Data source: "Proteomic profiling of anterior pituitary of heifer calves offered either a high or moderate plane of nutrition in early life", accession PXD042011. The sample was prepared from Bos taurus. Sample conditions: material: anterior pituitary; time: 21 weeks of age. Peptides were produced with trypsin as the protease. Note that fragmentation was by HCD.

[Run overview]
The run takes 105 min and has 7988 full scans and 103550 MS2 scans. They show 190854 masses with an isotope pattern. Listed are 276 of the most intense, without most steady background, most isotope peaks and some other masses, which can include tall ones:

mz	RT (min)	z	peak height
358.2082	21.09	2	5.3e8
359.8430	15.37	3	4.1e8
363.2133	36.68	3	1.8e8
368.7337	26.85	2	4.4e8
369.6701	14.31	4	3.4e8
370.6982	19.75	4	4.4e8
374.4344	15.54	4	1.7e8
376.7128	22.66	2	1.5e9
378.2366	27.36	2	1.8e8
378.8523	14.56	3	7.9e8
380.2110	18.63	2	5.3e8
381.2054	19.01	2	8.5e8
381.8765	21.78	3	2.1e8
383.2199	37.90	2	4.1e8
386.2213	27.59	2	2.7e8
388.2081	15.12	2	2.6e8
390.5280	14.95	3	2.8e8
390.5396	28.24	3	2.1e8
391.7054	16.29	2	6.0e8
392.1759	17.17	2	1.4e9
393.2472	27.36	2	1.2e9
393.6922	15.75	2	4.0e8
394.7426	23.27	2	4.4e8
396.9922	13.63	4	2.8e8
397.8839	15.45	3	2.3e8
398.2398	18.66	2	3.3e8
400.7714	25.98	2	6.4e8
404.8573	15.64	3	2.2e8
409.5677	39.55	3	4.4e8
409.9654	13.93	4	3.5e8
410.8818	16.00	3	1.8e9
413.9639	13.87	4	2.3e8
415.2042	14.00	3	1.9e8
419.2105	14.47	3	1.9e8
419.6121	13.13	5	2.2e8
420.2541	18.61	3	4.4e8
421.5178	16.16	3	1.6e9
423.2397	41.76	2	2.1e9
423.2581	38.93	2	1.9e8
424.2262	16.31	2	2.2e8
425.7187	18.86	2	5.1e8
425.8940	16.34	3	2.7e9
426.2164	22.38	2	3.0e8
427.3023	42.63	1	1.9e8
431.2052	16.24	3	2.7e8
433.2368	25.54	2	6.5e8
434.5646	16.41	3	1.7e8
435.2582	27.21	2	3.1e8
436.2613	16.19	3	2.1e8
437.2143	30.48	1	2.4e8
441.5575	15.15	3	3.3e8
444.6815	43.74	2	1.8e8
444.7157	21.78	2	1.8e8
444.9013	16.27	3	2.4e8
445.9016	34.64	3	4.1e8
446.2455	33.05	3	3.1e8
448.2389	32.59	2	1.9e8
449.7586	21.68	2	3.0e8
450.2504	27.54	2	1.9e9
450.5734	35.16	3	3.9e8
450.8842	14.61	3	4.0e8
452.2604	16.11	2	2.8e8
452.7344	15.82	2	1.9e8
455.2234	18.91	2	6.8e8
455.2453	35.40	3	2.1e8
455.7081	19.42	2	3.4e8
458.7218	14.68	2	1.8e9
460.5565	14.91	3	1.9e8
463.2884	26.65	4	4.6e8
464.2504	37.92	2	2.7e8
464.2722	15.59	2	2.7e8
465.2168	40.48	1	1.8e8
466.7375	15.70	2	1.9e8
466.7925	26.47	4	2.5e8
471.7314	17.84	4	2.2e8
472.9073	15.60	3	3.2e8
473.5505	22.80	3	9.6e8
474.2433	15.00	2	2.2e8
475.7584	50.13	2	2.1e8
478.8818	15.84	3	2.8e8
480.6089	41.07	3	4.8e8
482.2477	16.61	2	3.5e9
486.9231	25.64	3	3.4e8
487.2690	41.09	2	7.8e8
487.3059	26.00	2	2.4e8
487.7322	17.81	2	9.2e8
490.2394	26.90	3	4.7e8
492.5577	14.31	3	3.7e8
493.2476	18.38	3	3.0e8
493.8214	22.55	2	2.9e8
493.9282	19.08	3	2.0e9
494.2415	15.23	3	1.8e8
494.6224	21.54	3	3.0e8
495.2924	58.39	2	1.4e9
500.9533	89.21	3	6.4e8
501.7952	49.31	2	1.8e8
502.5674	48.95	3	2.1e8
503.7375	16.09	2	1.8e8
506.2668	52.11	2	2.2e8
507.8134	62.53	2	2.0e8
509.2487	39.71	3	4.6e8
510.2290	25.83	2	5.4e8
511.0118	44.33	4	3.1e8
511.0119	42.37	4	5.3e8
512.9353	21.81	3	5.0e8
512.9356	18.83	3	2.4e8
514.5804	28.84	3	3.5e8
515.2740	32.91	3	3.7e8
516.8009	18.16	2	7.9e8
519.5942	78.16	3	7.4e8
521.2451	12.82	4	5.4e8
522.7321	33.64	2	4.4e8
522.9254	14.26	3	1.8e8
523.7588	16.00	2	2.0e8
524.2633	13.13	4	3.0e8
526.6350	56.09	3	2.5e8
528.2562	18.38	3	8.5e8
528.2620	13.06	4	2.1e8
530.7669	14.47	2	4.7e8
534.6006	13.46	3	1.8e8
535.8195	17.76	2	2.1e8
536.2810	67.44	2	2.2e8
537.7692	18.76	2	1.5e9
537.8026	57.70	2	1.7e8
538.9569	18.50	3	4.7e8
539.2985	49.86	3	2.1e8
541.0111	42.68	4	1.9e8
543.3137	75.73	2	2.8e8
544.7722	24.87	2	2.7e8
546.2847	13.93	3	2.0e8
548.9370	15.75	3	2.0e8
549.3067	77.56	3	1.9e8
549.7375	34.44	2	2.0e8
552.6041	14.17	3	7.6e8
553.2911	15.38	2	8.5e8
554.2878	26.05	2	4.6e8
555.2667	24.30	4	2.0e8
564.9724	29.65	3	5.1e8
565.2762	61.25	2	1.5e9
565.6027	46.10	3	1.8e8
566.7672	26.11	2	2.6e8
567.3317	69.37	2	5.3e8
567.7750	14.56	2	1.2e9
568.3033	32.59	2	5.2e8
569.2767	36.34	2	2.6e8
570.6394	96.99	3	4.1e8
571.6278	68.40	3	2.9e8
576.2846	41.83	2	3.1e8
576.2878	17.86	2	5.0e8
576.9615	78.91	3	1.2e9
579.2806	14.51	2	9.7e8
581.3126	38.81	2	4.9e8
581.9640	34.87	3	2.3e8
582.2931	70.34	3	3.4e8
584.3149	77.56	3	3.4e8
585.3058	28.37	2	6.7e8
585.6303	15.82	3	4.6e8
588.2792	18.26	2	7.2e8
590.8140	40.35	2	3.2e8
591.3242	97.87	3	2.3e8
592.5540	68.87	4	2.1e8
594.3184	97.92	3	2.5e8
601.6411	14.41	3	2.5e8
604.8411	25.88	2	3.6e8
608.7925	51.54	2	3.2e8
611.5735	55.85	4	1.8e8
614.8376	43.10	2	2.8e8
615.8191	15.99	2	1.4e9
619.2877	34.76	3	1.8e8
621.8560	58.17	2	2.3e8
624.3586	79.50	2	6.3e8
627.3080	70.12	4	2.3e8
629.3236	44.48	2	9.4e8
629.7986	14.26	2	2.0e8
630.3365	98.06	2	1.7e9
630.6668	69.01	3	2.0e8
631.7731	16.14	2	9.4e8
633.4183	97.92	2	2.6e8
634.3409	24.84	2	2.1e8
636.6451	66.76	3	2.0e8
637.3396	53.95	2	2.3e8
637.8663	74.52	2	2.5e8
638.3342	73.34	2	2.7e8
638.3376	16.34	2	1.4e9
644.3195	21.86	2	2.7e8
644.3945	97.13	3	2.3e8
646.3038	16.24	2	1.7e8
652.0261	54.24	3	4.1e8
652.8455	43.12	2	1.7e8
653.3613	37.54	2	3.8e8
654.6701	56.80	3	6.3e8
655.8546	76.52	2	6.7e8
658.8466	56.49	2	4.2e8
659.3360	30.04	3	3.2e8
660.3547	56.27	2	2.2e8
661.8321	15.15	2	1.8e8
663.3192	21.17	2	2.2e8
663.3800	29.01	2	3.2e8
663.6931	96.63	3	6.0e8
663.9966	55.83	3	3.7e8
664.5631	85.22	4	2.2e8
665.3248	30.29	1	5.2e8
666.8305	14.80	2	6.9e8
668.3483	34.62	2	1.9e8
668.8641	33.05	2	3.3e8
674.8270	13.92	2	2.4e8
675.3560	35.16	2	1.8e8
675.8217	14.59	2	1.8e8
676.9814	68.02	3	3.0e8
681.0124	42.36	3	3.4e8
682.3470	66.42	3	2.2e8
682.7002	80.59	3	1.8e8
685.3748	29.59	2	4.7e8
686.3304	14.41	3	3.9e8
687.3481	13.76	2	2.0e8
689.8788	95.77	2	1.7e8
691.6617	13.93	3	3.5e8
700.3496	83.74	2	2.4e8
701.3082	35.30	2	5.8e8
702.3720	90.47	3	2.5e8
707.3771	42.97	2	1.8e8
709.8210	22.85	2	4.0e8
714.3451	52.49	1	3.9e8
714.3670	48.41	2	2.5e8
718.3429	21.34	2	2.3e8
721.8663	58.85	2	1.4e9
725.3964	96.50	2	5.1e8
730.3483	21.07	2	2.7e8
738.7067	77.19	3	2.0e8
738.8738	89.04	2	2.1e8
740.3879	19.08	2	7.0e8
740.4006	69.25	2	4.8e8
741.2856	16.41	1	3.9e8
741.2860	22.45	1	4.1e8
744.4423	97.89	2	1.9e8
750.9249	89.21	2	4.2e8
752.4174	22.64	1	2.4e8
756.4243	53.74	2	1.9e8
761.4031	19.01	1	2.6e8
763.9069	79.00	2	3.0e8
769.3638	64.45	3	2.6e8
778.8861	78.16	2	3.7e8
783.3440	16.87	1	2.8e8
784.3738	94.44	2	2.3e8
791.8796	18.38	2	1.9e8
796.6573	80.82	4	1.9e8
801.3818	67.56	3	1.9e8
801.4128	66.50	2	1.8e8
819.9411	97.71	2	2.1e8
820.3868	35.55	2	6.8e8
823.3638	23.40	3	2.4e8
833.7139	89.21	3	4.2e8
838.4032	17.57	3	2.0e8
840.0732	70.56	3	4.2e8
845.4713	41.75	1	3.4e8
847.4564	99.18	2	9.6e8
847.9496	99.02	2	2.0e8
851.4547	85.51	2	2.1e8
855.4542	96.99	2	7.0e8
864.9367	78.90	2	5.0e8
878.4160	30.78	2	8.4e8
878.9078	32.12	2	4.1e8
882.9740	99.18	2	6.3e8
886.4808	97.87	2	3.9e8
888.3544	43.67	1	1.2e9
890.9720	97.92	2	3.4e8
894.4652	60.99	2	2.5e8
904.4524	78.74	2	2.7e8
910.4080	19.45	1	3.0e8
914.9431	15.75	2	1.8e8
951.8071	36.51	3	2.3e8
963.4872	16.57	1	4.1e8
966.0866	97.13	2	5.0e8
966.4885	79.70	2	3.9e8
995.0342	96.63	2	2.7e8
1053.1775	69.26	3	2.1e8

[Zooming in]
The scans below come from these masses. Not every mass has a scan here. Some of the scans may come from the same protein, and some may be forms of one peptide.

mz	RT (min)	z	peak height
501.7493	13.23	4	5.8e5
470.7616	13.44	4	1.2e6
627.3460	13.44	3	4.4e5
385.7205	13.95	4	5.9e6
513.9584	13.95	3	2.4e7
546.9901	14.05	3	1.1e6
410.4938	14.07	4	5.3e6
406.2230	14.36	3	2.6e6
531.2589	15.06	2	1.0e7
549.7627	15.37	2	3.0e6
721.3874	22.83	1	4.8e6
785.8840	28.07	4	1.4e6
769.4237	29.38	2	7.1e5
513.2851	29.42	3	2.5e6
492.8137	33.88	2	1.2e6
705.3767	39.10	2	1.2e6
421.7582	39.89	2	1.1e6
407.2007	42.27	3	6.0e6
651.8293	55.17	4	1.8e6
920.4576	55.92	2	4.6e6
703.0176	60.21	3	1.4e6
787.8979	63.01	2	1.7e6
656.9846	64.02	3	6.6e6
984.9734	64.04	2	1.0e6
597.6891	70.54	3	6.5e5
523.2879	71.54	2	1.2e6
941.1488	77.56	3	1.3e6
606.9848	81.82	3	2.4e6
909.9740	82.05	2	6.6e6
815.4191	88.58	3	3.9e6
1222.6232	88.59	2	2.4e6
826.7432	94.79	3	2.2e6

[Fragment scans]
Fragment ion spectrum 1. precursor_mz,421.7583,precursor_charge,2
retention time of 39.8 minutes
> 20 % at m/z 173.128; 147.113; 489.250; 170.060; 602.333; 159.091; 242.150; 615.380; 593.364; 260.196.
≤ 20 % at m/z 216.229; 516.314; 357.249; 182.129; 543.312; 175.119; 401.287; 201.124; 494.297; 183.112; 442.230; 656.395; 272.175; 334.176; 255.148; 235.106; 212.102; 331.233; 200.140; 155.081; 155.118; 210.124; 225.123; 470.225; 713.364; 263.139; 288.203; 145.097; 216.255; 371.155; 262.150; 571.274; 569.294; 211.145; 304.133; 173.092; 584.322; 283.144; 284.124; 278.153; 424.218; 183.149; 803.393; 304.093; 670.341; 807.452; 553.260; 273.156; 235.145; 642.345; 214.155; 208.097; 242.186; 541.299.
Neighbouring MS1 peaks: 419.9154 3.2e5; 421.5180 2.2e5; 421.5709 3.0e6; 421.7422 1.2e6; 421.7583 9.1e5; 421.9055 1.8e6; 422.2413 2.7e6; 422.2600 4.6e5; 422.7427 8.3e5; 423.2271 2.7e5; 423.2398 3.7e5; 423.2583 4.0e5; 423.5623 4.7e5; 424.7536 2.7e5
Interpretation: QVVDLIR
Certainty: 85%
Runners-up: other (confidence 15%)
Assignments: 175.12 y1, 288.20 y2, 401.29 y3, 516.31 y4, 615.38 y5, 442.23 b4, 210.12 b2-H2O, 424.22 b4-H2O, 200.14 a2

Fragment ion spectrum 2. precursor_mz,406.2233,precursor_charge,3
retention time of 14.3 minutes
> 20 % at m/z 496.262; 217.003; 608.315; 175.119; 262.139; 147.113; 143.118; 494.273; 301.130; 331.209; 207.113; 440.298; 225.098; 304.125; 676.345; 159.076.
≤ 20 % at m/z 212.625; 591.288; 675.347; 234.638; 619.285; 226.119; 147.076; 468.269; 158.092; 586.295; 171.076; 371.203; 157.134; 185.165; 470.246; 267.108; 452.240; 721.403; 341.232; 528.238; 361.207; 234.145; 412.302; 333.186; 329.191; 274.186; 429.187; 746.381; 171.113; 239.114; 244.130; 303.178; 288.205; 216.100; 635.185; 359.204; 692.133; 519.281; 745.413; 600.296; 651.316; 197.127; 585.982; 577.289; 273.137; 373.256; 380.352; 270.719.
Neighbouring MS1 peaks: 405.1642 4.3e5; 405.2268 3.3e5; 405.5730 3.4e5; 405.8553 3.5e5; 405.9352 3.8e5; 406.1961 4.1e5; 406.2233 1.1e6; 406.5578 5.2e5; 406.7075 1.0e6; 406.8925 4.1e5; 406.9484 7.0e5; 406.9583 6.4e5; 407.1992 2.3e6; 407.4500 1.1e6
Interpretation: TRTHINYGVR
Certainty: 99%
Runners-up: none
Assignments: 175.12 y1, 274.19 y2, 331.21 y3, 494.27 y4, 608.32 y5, 721.40 y6, 361.21 y6++, 359.20 b3, 496.26 b4, 158.09 y1-NH3, 591.29 y5-NH3, 468.27 a4

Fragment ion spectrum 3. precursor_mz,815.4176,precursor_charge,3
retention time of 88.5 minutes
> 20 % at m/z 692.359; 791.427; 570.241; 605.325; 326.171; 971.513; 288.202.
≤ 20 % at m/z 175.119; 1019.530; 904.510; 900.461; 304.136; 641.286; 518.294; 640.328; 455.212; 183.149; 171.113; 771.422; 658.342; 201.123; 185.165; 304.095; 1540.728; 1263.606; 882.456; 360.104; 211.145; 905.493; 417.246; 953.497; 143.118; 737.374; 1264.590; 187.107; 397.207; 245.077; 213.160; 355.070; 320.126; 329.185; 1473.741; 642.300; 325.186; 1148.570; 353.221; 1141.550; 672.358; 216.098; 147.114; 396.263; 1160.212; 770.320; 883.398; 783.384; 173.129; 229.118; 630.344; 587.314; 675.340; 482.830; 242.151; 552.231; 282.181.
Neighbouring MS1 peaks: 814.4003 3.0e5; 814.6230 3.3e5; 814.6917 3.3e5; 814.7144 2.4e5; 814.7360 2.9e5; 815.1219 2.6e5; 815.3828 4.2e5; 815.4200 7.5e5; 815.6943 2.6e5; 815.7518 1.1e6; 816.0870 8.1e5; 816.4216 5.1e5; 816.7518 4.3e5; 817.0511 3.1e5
Interpretation: VAASLSEIEAPLDEDIVSSTEIR
Certainty: 99%
Runners-up: none
Assignments: 175.12 y1, 288.20 y2, 417.25 y3, 518.29 y4, 605.33 y5, 692.36 y6, 791.43 y7, 904.51 y8, 1019.53 y9, 1148.57 y10, 1263.61 y11, 1473.74 y13, 737.37 y13++, 171.11 b2, 242.15 b3, 329.19 b4, 658.34 b7, 771.42 b8, 900.46 b9, 971.51 b10, 1540.73 b15, 587.31 y5-H2O, 675.34 y6-NH3, 640.33 b7-H2O, 882.46 b9-H2O, 953.50 b10-H2O, 143.12 a2, 630.34 a7, 173.13 int. SL-CO, 183.15 int. PL-CO, 185.17 int. IV-CO, 187.11 int. VS, 201.12 int. SL, 211.15 int. PL, 213.16 int. IV, 229.12 int. LD, 245.08 int. DE, 282.18 int. APL, 326.17 int. PLD, 360.10 int. DED, 397.21 int. APLD, 455.21 int. PLDE, 570.24 int. PLDED

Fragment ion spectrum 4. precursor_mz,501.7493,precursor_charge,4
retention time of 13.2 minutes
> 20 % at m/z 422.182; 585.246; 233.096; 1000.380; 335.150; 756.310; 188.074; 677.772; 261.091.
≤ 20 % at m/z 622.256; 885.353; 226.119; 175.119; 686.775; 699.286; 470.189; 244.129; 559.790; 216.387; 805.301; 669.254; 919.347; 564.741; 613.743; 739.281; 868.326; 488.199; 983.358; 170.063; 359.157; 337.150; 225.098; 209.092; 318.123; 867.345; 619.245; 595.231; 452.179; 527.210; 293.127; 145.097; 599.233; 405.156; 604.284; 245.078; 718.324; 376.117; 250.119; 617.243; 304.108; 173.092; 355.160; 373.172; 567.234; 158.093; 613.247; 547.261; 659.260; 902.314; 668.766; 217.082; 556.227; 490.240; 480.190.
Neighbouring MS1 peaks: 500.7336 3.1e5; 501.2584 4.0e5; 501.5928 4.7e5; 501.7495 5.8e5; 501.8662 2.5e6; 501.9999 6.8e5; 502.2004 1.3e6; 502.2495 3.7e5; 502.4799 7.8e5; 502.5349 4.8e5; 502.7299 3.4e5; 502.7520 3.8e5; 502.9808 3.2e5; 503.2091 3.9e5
Interpretation: RAEPPGREAPGPAGGGGGGGGSR
Certainty: 90%
Runners-up: none
Assignments: 175.12 y1, 490.24 y6, 547.26 y7, 604.28 y8, 718.32 y10, 559.79 b11++, 158.09 y1-NH3
Probable co-eluting peptide: MEDKDEGNYSC[Carbamidomethyl]R (3+), giving 261.09 b2, 335.15 y2, 376.12 b3, 422.18 y3, 585.25 y4, 619.25 b5, 699.29 y5, 756.31 y6, 805.30 b7, 885.35 y7, 919.35 b8, 1000.38 y8

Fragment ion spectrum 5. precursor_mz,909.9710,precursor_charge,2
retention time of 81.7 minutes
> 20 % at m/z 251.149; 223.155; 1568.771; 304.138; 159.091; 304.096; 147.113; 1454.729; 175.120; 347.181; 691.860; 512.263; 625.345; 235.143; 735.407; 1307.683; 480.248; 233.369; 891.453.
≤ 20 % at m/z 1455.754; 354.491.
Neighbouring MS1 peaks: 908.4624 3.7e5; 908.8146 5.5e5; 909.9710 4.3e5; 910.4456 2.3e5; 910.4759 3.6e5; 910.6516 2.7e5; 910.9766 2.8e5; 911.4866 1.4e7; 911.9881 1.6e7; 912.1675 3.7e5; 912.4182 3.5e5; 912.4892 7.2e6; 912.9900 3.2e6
Interpretation: HLNFLTTEQALADFAK
Certainty: 90%
Runners-up: none
Assignments: 147.11 y1, 480.25 y4, 735.41 y7, 1307.68 y12, 1568.77 y14, 251.15 b2, 512.26 b4, 625.35 b5, 1454.73 b13, 347.18 b3-H2O, 223.16 a2

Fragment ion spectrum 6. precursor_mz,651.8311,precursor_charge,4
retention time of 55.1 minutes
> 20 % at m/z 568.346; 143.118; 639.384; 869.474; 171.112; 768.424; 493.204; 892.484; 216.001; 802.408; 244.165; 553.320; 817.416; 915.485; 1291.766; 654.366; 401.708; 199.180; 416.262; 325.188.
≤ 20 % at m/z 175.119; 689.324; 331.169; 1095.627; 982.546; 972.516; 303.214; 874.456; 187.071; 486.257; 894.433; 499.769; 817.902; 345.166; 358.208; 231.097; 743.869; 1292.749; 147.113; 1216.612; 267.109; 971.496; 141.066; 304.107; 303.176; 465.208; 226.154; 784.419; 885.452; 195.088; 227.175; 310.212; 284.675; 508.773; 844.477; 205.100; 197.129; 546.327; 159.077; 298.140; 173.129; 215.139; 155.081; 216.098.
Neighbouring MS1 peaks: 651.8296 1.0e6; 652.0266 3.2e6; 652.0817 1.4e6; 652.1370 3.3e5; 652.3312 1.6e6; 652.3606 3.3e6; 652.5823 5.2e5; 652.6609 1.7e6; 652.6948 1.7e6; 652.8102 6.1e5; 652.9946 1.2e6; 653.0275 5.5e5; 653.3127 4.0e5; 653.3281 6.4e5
Interpretation: TMVDRAEAERDVLFPGYTHLQR
Certainty: 90%
Runners-up: none
Assignments: 175.12 y1, 303.18 y2, 416.26 y3, 553.32 y4, 654.37 y5, 874.46 y7, 971.50 y8, 486.26 y8++, 743.87 b13++, 894.43 b16++, 205.10 a2

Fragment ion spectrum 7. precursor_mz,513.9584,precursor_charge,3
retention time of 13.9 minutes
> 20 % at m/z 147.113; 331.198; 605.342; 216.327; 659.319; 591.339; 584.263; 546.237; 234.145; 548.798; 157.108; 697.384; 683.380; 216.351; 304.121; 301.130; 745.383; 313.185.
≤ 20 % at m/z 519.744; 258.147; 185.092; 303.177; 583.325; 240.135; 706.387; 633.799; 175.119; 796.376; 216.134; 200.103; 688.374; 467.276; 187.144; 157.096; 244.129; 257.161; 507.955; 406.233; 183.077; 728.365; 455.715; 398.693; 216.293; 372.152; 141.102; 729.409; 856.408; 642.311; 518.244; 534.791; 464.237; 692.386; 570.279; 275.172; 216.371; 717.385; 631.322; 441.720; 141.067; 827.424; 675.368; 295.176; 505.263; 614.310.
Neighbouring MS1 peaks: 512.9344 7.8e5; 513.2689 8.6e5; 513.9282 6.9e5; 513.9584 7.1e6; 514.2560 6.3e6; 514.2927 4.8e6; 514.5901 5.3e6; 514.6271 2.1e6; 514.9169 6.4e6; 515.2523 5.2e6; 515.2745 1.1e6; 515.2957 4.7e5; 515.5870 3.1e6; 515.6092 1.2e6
Interpretation: RPAAATSRPSTLPSK
Certainty: 99%
Runners-up: none
Assignments: 147.11 y1, 234.15 y2, 331.20 y3, 729.41 y7, 692.39 y14++, 467.28 b5, 406.23 b8++, 548.80 b11++, 605.34 b12++, 697.38 b14++, 216.13 y2-H2O, 313.19 y3-H2O, 157.10 y3-H2O++, 683.38 y14-H2O++, 688.37 b14-H2O++, 507.96 p-H2O+++, 185.09 int. PS, 240.14 int. PAA, 244.13 int. AAT

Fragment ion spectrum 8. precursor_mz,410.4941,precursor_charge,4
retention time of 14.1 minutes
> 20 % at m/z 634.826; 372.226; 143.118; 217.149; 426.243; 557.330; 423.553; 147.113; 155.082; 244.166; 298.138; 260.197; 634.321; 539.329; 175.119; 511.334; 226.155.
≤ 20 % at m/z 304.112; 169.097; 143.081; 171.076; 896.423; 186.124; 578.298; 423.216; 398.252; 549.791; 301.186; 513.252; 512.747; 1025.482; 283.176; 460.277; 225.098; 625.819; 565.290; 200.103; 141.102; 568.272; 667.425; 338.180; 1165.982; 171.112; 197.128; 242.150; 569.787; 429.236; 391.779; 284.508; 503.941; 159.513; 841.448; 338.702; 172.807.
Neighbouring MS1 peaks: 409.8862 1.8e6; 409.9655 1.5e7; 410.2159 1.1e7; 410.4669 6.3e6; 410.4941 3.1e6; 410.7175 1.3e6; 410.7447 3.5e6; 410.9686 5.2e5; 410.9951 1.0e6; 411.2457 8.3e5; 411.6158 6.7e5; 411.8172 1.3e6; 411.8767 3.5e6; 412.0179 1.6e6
Interpretation: RPTAIKTEGKPAEIK
Certainty: 99%
Runners-up: none
Assignments: 147.11 y1, 260.20 y2, 460.28 y4, 557.33 y5, 426.24 b4, 539.33 b5, 667.43 b6, 338.18 b3-NH3, 398.25 a4, 511.33 a5

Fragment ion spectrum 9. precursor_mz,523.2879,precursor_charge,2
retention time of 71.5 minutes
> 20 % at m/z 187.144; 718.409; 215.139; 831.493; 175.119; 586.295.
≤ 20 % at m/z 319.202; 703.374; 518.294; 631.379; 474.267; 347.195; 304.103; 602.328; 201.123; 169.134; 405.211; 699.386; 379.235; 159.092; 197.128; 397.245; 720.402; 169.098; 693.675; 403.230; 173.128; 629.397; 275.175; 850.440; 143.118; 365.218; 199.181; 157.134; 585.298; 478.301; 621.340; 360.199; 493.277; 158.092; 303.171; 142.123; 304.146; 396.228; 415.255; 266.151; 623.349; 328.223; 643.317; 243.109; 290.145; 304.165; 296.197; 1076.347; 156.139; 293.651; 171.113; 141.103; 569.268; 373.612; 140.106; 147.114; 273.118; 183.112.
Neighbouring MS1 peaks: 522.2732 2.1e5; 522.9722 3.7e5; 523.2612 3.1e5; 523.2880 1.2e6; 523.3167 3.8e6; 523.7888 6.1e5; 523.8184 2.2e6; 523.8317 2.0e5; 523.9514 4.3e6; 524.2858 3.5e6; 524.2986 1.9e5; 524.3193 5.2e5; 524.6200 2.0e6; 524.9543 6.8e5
Interpretation: none found
Seems to contain ions of: VPPAINQFTQALDR (3+), giving 175.12 y1, 197.13 b2, 290.15 y2, 365.22 b4, 403.23 y3, 474.27 y4, 478.30 b5, 602.33 y5, 703.37 y6, 720.40 b7, 850.44 y7

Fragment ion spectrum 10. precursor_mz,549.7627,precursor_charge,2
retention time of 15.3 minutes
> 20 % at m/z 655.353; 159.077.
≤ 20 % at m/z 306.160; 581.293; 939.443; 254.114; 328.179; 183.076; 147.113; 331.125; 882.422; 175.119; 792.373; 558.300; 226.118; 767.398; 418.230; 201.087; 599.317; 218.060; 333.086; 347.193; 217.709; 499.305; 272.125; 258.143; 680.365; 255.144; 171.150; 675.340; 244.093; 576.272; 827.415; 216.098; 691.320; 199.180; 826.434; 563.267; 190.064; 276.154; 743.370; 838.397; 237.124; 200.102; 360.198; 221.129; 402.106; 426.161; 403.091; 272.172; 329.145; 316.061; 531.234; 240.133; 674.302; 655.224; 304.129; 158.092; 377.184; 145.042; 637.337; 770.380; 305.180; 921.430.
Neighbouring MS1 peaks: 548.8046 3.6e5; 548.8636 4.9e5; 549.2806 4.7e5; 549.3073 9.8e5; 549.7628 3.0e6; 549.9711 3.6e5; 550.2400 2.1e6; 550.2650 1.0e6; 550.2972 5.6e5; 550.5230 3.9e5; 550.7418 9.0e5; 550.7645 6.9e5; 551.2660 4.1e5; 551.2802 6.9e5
Interpretation: [Acetyl]-ASAGDPPTGQR
Certainty: 99%
Runners-up: none
Assignments: 175.12 y1, 360.20 y3, 558.30 y5, 655.35 y6, 328.18 y6++, 770.38 y7, 201.09 b2, 272.13 b3, 329.15 b4, 158.09 y1-NH3, 637.34 y6-H2O, 377.18 y7-NH3++, 183.08 b2-H2O, 254.11 b3-H2O, 426.16 b5-H2O, 216.10 int. SAG, 244.09 int. AGD, 331.13 int. SAGD
Probable co-eluting peptide: C[Carbamidomethyl]GDSVYAAEK (2+), giving 147.11 y1, 218.06 b2, 276.15 y2, 333.09 b3, 347.19 y3, 418.23 y4, 581.29 y5, 680.37 y6, 767.40 y7, 882.42 y8, 939.44 y9

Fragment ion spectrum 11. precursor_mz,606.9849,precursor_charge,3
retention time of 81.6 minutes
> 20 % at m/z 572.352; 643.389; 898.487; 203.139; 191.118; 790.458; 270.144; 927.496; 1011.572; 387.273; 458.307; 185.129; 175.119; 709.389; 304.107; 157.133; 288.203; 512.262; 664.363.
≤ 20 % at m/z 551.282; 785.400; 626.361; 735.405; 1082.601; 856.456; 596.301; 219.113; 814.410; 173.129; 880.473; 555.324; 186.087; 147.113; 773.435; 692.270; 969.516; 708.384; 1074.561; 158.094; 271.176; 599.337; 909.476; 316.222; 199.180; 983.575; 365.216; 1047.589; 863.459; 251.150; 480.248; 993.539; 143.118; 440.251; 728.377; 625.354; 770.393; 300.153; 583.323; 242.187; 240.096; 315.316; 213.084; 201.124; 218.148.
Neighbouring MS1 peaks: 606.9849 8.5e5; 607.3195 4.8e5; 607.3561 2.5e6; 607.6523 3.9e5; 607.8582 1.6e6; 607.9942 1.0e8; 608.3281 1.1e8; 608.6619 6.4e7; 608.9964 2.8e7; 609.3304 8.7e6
Same neutral mass as scan 5, in a different charge state and at about the same time. Recurring here: scan 5's b2, b4, b5, y1, y4 and y7.
Interpretation: HLNFLTTEQALADFAK
Certainty: 90%
Runners-up: none
Assignments: 147.11 y1, 218.15 y2, 365.22 y3, 480.25 y4, 551.28 y5, 664.36 y6, 735.41 y7, 863.46 y8, 251.15 b2, 512.26 b4, 625.35 b5, 201.12 y2-NH3, 708.38 b6-H2O

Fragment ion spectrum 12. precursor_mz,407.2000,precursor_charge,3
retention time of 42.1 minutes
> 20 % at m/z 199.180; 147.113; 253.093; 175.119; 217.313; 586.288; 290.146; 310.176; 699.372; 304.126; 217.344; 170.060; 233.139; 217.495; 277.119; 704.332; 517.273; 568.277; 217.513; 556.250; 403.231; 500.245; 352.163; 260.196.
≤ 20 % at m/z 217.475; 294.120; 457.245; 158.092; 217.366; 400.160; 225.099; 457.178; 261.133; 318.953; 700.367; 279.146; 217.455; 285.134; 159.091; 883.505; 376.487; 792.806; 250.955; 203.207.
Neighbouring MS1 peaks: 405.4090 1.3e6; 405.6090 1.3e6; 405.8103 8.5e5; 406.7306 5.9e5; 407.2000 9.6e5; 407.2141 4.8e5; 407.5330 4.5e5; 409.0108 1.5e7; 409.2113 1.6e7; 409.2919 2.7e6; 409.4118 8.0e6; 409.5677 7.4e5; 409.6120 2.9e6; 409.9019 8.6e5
Interpretation: VDHFGFNIDR
Certainty: 99%
Runners-up: none
Assignments: 175.12 y1, 290.15 y2, 403.23 y3, 517.27 y4, 352.16 b3, 556.25 b5, 158.09 y1-NH3, 500.25 y4-NH3, 704.33 y6-NH3, 400.16 int. DHF

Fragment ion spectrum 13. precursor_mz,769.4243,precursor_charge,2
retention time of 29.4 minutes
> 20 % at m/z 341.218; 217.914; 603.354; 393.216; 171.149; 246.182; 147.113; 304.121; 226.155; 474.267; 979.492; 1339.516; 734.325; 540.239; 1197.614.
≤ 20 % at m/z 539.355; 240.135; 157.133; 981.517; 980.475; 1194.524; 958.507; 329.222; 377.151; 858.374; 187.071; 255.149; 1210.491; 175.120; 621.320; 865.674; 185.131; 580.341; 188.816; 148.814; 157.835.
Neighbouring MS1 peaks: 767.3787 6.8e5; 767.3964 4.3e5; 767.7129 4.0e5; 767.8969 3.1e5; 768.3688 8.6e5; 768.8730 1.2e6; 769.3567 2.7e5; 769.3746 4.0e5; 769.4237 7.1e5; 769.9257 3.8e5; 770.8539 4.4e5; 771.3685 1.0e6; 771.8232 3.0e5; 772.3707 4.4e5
Interpretation: KPMSLASGSVPAAPPK
Certainty: 90%
Runners-up: none
Assignments: 147.11 y1, 341.22 y3, 580.34 y6, 981.52 y11, 226.16 b2, 958.51 b10, 1197.61 b13, 240.14 int. PAA

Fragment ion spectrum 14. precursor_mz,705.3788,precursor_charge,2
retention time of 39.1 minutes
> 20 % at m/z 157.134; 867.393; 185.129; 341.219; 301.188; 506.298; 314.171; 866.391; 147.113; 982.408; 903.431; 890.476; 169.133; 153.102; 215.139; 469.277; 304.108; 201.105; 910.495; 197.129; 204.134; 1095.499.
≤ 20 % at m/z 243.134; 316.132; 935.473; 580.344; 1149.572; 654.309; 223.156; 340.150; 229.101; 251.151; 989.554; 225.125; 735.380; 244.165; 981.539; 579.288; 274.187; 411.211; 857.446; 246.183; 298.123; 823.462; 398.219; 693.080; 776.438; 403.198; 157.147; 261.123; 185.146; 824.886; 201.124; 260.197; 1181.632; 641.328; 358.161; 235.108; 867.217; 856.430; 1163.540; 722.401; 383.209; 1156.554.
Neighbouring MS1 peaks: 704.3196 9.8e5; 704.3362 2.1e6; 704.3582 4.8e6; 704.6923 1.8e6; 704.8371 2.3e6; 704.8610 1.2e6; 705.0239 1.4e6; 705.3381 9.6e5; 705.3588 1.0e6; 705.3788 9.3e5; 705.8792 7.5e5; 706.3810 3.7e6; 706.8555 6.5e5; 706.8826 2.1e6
Compared with scan 13, this peptide measures about 128.09 Da lighter. Shared peaks include scan 13's y1, y3, y6 and y11.
Interpretation: PMSLASGSVPAAPPK
Certainty: 98%
Runners-up: none
Assignments: 147.11 y1, 244.17 y2, 341.22 y3, 580.34 y6, 823.46 y9, 910.50 y10, 981.54 y11, 229.10 b2, 316.13 b3, 298.12 b3-H2O, 411.21 b4-H2O, 201.11 a2

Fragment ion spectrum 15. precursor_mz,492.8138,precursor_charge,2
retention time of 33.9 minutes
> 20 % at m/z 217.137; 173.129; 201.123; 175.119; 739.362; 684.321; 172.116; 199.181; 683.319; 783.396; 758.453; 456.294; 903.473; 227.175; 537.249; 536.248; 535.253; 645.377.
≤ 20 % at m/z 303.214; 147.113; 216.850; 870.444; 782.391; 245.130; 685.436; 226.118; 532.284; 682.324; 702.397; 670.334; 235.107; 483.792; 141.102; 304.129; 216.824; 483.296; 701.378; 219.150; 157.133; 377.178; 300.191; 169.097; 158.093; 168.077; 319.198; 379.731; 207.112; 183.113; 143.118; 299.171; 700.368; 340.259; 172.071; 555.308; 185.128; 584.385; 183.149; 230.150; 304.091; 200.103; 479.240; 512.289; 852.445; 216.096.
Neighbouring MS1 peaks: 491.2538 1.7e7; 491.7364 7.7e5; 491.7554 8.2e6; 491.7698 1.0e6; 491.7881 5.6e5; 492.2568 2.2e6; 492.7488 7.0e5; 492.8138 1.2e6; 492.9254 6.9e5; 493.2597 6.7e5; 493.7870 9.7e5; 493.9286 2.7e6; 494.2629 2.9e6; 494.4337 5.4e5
Interpretation: LLLLNDKR
Certainty: 90%
Runners-up: none
Assignments: 175.12 y1, 303.21 y2, 532.28 y4, 758.45 y6, 379.73 y6++, 227.18 b2, 340.26 b3, 158.09 y1-NH3, 199.18 a2

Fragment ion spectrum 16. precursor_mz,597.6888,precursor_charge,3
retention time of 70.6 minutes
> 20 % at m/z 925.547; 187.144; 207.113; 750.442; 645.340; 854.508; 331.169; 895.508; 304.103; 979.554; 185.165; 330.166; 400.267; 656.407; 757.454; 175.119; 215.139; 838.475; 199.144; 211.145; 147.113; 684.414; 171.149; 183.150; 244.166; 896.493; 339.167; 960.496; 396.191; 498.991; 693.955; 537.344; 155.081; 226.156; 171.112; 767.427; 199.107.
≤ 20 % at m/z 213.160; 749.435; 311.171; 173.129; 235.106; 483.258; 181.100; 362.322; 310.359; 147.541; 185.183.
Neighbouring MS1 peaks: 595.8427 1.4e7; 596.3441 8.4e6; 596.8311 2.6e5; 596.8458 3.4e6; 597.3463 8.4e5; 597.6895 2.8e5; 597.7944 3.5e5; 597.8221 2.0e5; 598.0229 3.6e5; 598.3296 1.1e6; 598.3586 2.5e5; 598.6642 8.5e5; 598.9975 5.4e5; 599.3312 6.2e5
Interpretation: FPGIGVLPGVPTGAGVKPK
Certainty: 90%
Runners-up: none
Assignments: 147.11 y1, 244.17 y2, 656.41 y7, 757.45 y8, 854.51 y9, 684.41 b7, 838.48 b9, 226.16 y2-H2O

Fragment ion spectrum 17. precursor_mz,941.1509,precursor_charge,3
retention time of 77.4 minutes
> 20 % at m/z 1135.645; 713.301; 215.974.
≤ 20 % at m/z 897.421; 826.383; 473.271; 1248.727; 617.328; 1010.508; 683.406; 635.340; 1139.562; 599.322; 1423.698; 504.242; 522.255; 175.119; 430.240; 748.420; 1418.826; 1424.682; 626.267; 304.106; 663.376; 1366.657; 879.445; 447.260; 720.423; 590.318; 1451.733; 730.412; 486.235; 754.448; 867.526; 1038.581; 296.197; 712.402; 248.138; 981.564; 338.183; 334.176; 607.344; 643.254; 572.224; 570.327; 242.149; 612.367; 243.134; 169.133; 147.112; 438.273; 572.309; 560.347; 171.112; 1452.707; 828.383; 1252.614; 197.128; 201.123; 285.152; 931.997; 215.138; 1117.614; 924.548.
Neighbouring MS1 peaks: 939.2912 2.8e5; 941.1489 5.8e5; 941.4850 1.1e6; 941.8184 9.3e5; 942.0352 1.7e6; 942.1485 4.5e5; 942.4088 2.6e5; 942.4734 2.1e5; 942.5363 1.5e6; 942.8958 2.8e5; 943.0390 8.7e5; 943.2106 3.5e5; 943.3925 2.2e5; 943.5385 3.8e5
Interpretation: STKPVVAAINGSC[Carbamidomethyl]LGGGLELAISC[Carbamidomethyl]QYR
Certainty: 99%
Runners-up: none
Assignments: 175.12 y1, 338.18 y2, 626.27 y4, 713.30 y5, 826.38 y6, 897.42 y7, 1010.51 y8, 1139.56 y9, 1252.61 y10, 1366.66 y12, 1423.70 y13, 612.37 b6, 683.41 b7, 754.45 b8, 867.53 b9, 981.56 b10, 1038.58 b11, 242.15 int. VAA, 296.20 int. PVV
Probable co-eluting peptide: ISTYGLLPGGIQPLPQTK (2+), giving 147.11 y1, 201.12 b2, 473.27 y4, 522.26 b5, 635.34 b6, 748.42 b7, 924.55 y8, 1135.65 y11, 1248.73 y12, 1418.83 y14

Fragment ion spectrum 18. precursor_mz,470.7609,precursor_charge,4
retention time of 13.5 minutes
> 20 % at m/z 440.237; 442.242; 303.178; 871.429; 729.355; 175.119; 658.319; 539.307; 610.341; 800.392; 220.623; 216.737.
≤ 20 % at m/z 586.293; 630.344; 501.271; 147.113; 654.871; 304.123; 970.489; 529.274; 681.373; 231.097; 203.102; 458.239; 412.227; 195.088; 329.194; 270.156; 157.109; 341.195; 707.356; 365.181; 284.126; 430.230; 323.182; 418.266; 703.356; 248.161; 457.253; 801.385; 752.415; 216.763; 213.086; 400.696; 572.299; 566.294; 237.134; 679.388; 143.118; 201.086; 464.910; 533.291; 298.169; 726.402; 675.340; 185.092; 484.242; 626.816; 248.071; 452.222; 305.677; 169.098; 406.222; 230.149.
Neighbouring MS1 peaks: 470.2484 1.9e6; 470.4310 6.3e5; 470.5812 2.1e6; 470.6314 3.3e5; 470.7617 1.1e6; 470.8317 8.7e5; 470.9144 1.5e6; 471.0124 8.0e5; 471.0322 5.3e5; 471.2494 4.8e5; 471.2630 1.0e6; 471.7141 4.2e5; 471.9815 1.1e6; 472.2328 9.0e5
Interpretation: KTEAAAPARKPEPN[Deamidated]AVTK
Certainty: 98%
Runners-up: none
Assignments: 147.11 y1, 248.16 y2, 418.27 y4, 533.29 y5, 630.34 y6, 654.87 y12++, 230.15 b2, 430.23 b4, 501.27 b5, 572.30 b6, 681.37 y13-H2O++, 752.42 y15-H2O++, 412.23 b4-H2O, 484.24 b5-NH3, 440.24 b9-NH3++, 284.13 int. PN[Deamidated]A, 679.39 int. PARKPE

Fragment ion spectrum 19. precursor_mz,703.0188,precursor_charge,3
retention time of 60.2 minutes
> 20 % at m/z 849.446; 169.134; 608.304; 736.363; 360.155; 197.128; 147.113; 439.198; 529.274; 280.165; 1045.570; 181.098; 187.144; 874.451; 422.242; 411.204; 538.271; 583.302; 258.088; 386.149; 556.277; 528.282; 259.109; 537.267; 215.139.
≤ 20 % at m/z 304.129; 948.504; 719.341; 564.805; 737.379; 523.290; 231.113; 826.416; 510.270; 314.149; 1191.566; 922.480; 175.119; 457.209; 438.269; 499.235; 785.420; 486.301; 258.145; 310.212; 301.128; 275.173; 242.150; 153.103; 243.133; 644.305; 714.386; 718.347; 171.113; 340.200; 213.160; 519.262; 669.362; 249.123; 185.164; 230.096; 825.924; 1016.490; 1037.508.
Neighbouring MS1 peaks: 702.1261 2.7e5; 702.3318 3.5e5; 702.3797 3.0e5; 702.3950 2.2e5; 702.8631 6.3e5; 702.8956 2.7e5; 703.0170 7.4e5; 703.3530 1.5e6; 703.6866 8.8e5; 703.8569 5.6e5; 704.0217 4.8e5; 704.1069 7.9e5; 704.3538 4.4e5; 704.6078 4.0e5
Interpretation: [Gln->pyro-Glu]-QFTPC[Carbamidomethyl]QLLVDHANNPNKK
Certainty: 99%
Runners-up: none
Assignments: 147.11 y1, 486.30 y4, 714.39 y6, 785.42 y7, 922.48 y8, 1037.51 y9, 519.26 y9++, 825.92 y14++, 874.45 y15++, 583.30 y15+++, 259.11 b2, 360.16 b3, 457.21 b4, 439.20 b4-H2O, 231.11 a2

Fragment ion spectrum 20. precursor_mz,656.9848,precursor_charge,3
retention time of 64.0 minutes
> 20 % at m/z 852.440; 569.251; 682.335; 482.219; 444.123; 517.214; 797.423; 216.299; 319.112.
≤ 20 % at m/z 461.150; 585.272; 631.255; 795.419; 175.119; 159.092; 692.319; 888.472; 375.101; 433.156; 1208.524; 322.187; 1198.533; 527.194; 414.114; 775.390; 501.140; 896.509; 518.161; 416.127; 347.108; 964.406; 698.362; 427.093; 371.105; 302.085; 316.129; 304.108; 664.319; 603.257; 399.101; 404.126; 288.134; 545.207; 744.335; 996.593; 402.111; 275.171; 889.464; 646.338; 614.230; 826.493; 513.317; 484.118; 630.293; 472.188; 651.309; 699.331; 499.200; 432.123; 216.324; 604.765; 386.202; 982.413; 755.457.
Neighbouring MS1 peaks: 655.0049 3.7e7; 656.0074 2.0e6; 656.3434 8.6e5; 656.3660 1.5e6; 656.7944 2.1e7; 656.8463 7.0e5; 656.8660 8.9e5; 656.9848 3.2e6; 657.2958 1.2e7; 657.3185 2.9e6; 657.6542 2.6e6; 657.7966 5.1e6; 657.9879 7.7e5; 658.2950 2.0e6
Interpretation: HSLPTDEDSVLEELEQK
Certainty: 90%
Runners-up: none
Assignments: 275.17 y2, 646.34 y5, 775.39 y6, 888.47 y7, 651.31 b6, 982.41 b9, 386.20 y3-H2O, 964.41 b9-H2O

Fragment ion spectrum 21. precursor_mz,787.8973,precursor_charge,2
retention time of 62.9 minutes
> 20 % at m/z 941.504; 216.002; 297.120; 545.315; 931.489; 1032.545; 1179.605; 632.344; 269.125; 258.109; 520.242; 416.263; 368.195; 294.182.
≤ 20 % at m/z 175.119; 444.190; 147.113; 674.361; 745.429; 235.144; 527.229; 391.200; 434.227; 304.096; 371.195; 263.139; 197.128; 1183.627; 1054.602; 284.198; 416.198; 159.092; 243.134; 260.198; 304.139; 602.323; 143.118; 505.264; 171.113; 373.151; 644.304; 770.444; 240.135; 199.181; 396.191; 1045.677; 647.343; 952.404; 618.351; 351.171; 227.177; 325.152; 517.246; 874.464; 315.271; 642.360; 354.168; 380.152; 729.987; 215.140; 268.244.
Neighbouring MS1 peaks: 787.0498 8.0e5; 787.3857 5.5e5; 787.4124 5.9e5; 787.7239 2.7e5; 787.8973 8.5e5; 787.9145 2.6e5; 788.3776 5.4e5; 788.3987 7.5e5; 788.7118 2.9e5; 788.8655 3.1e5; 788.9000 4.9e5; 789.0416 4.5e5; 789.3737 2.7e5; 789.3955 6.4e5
Interpretation: VAN[Ammonia-loss]GAFTGEISPGMIK
Certainty: 70%
Runners-up: other (confidence 30%)
Assignments: 147.11 y1, 260.20 y2, 545.32 y5, 632.34 y6, 745.43 y7, 874.46 y8, 931.49 y9, 1032.55 y10, 1179.61 y11, 171.11 b2, 325.15 b4, 396.19 b5, 644.30 b7, 143.12 a2, 240.14 a3, 368.20 a5, 297.12 int. AN[Ammonia-loss]GA, 373.15 int. N[Ammonia-loss]GAF

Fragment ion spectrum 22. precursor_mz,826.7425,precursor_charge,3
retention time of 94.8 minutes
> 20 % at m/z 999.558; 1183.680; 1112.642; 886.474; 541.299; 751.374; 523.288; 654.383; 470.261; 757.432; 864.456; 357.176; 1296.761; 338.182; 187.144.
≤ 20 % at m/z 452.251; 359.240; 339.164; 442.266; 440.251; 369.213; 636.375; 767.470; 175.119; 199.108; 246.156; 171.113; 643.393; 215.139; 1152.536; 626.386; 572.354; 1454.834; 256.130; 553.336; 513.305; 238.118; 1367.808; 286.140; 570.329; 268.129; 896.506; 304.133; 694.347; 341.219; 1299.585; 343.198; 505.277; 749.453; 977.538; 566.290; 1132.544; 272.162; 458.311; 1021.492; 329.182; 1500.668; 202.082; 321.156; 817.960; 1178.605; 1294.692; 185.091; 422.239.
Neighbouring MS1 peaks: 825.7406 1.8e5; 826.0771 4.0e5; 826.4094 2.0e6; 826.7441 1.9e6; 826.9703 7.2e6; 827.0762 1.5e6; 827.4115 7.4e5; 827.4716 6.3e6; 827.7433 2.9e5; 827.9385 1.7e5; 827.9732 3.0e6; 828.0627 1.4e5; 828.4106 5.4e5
Interpretation: TLTSFERDAMFSNLIGQLDYR via the M+1 peak
Certainty: 99%
Runners-up: none
Assignments: 175.12 y1, 338.18 y2, 566.29 y4, 694.35 y5, 751.37 y6, 864.46 y7, 977.54 y8, 1178.61 y10, 215.14 b2, 1021.49 b9, 1152.54 b10, 1299.59 b11, 1500.67 b13, 321.16 y2-NH3, 339.16 y5-NH3++, 187.14 a2

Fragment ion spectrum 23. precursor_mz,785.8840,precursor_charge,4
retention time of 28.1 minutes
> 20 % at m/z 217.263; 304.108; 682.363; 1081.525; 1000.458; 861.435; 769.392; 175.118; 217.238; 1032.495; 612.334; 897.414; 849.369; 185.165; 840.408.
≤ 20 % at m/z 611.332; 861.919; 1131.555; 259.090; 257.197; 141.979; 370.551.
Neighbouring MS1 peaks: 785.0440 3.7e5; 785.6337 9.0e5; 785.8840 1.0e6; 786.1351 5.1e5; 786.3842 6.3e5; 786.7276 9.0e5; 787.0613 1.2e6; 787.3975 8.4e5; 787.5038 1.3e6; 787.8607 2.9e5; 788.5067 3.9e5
Interpretation: KKPC[Carbamidomethyl]SDTSQVEGTPSSQAAVLANGDHGIER via the M+1 peak
Certainty: 90%
Runners-up: none
Assignments: 175.12 y1, 611.33 y5, 897.41 y8, 1081.53 y10, 769.39 y15++, 861.44 y17++, 257.20 b2, 1032.50 b9, 1131.56 b10, 612.33 y5 iso1

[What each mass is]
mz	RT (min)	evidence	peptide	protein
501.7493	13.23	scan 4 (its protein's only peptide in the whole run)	RAEPPGREAPGPAGGGGGGGGSR	TRIR (rests on one peptide)
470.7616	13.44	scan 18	KTEAAAPARKPEPN[Deamidated]AVTK	MAP4
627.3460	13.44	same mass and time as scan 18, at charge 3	KTEAAAPARKPEPN[Deamidated]AVTK	MAP4
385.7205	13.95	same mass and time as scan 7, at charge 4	RPAAATSRPSTLPSK	MAP4
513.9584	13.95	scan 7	RPAAATSRPSTLPSK	MAP4
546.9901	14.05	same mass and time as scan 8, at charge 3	RPTAIKTEGKPAEIK	MAP4
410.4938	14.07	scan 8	RPTAIKTEGKPAEIK	MAP4
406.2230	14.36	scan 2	TRTHINYGVR	HADHA
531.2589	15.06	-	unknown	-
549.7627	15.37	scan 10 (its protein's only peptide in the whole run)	[Acetyl]-ASAGDPPTGQR	small monomeric GTPase (A0AAA9SGM6) (rests on one peptide)
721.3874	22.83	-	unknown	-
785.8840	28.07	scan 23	KKPC[Carbamidomethyl]SDTSQVEGTPSSQAAVLANGDHGIER via the M+1 peak	MAP4
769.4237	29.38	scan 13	KPMSLASGSVPAAPPK	MAP4
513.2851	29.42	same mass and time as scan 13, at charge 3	KPMSLASGSVPAAPPK	MAP4
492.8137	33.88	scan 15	LLLLNDKR	KIF5C
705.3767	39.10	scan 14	PMSLASGSVPAAPPK	MAP4
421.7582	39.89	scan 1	QVVDLIR	SNX27
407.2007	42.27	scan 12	VDHFGFNIDR	PRCP
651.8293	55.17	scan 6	TMVDRAEAERDVLFPGYTHLQR	ASL
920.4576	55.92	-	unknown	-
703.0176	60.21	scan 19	[Gln->pyro-Glu]-QFTPC[Carbamidomethyl]QLLVDHANNPNKK	HADHA
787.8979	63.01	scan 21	VAN[Ammonia-loss]GAFTGEISPGMIK (uncertain)	TPI1, if the peptide is right
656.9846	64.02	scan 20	HSLPTDEDSVLEELEQK	MAP4
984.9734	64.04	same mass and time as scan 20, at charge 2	HSLPTDEDSVLEELEQK	MAP4
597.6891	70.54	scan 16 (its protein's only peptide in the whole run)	FPGIGVLPGVPTGAGVKPK	ELN (rests on one peptide)
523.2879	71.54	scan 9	unknown	-
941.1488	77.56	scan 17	STKPVVAAINGSC[Carbamidomethyl]LGGGLELAISC[Carbamidomethyl]QYR	HADHA
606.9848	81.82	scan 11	HLNFLTTEQALADFAK	PRCP
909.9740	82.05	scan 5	HLNFLTTEQALADFAK	PRCP
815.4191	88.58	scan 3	VAASLSEIEAPLDEDIVSSTEIR	MAP4
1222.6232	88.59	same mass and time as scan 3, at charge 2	VAASLSEIEAPLDEDIVSSTEIR	MAP4
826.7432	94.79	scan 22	TLTSFERDAMFSNLIGQLDYR via the M+1 peak	HADHA

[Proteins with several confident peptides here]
- Scans 2, 17, 19 and 22: 4 peptides of Trifunctional enzyme subunit alpha, mitochondrial (HADHA, Q3SZ00). These scans cover residues 37-46, 133-159, 416-436 and 743-760 of its 763 residues.
- Scans 3, 7, 8, 13, 14, 18, 20 and 23: 8 peptides of Microtubule-associated protein 4 (MAP4, P36225). These scans cover residues 64-93, 383-405, 583-599, 686-716, 780-794 and 905-922 of its 1072 residues.
- Scans 5, 11 and 12: 2 peptides of Lysosomal Pro-X carboxypeptidase (PRCP, Q2TA14). These scans cover residues 59-68 and 143-158 of its 499 residues.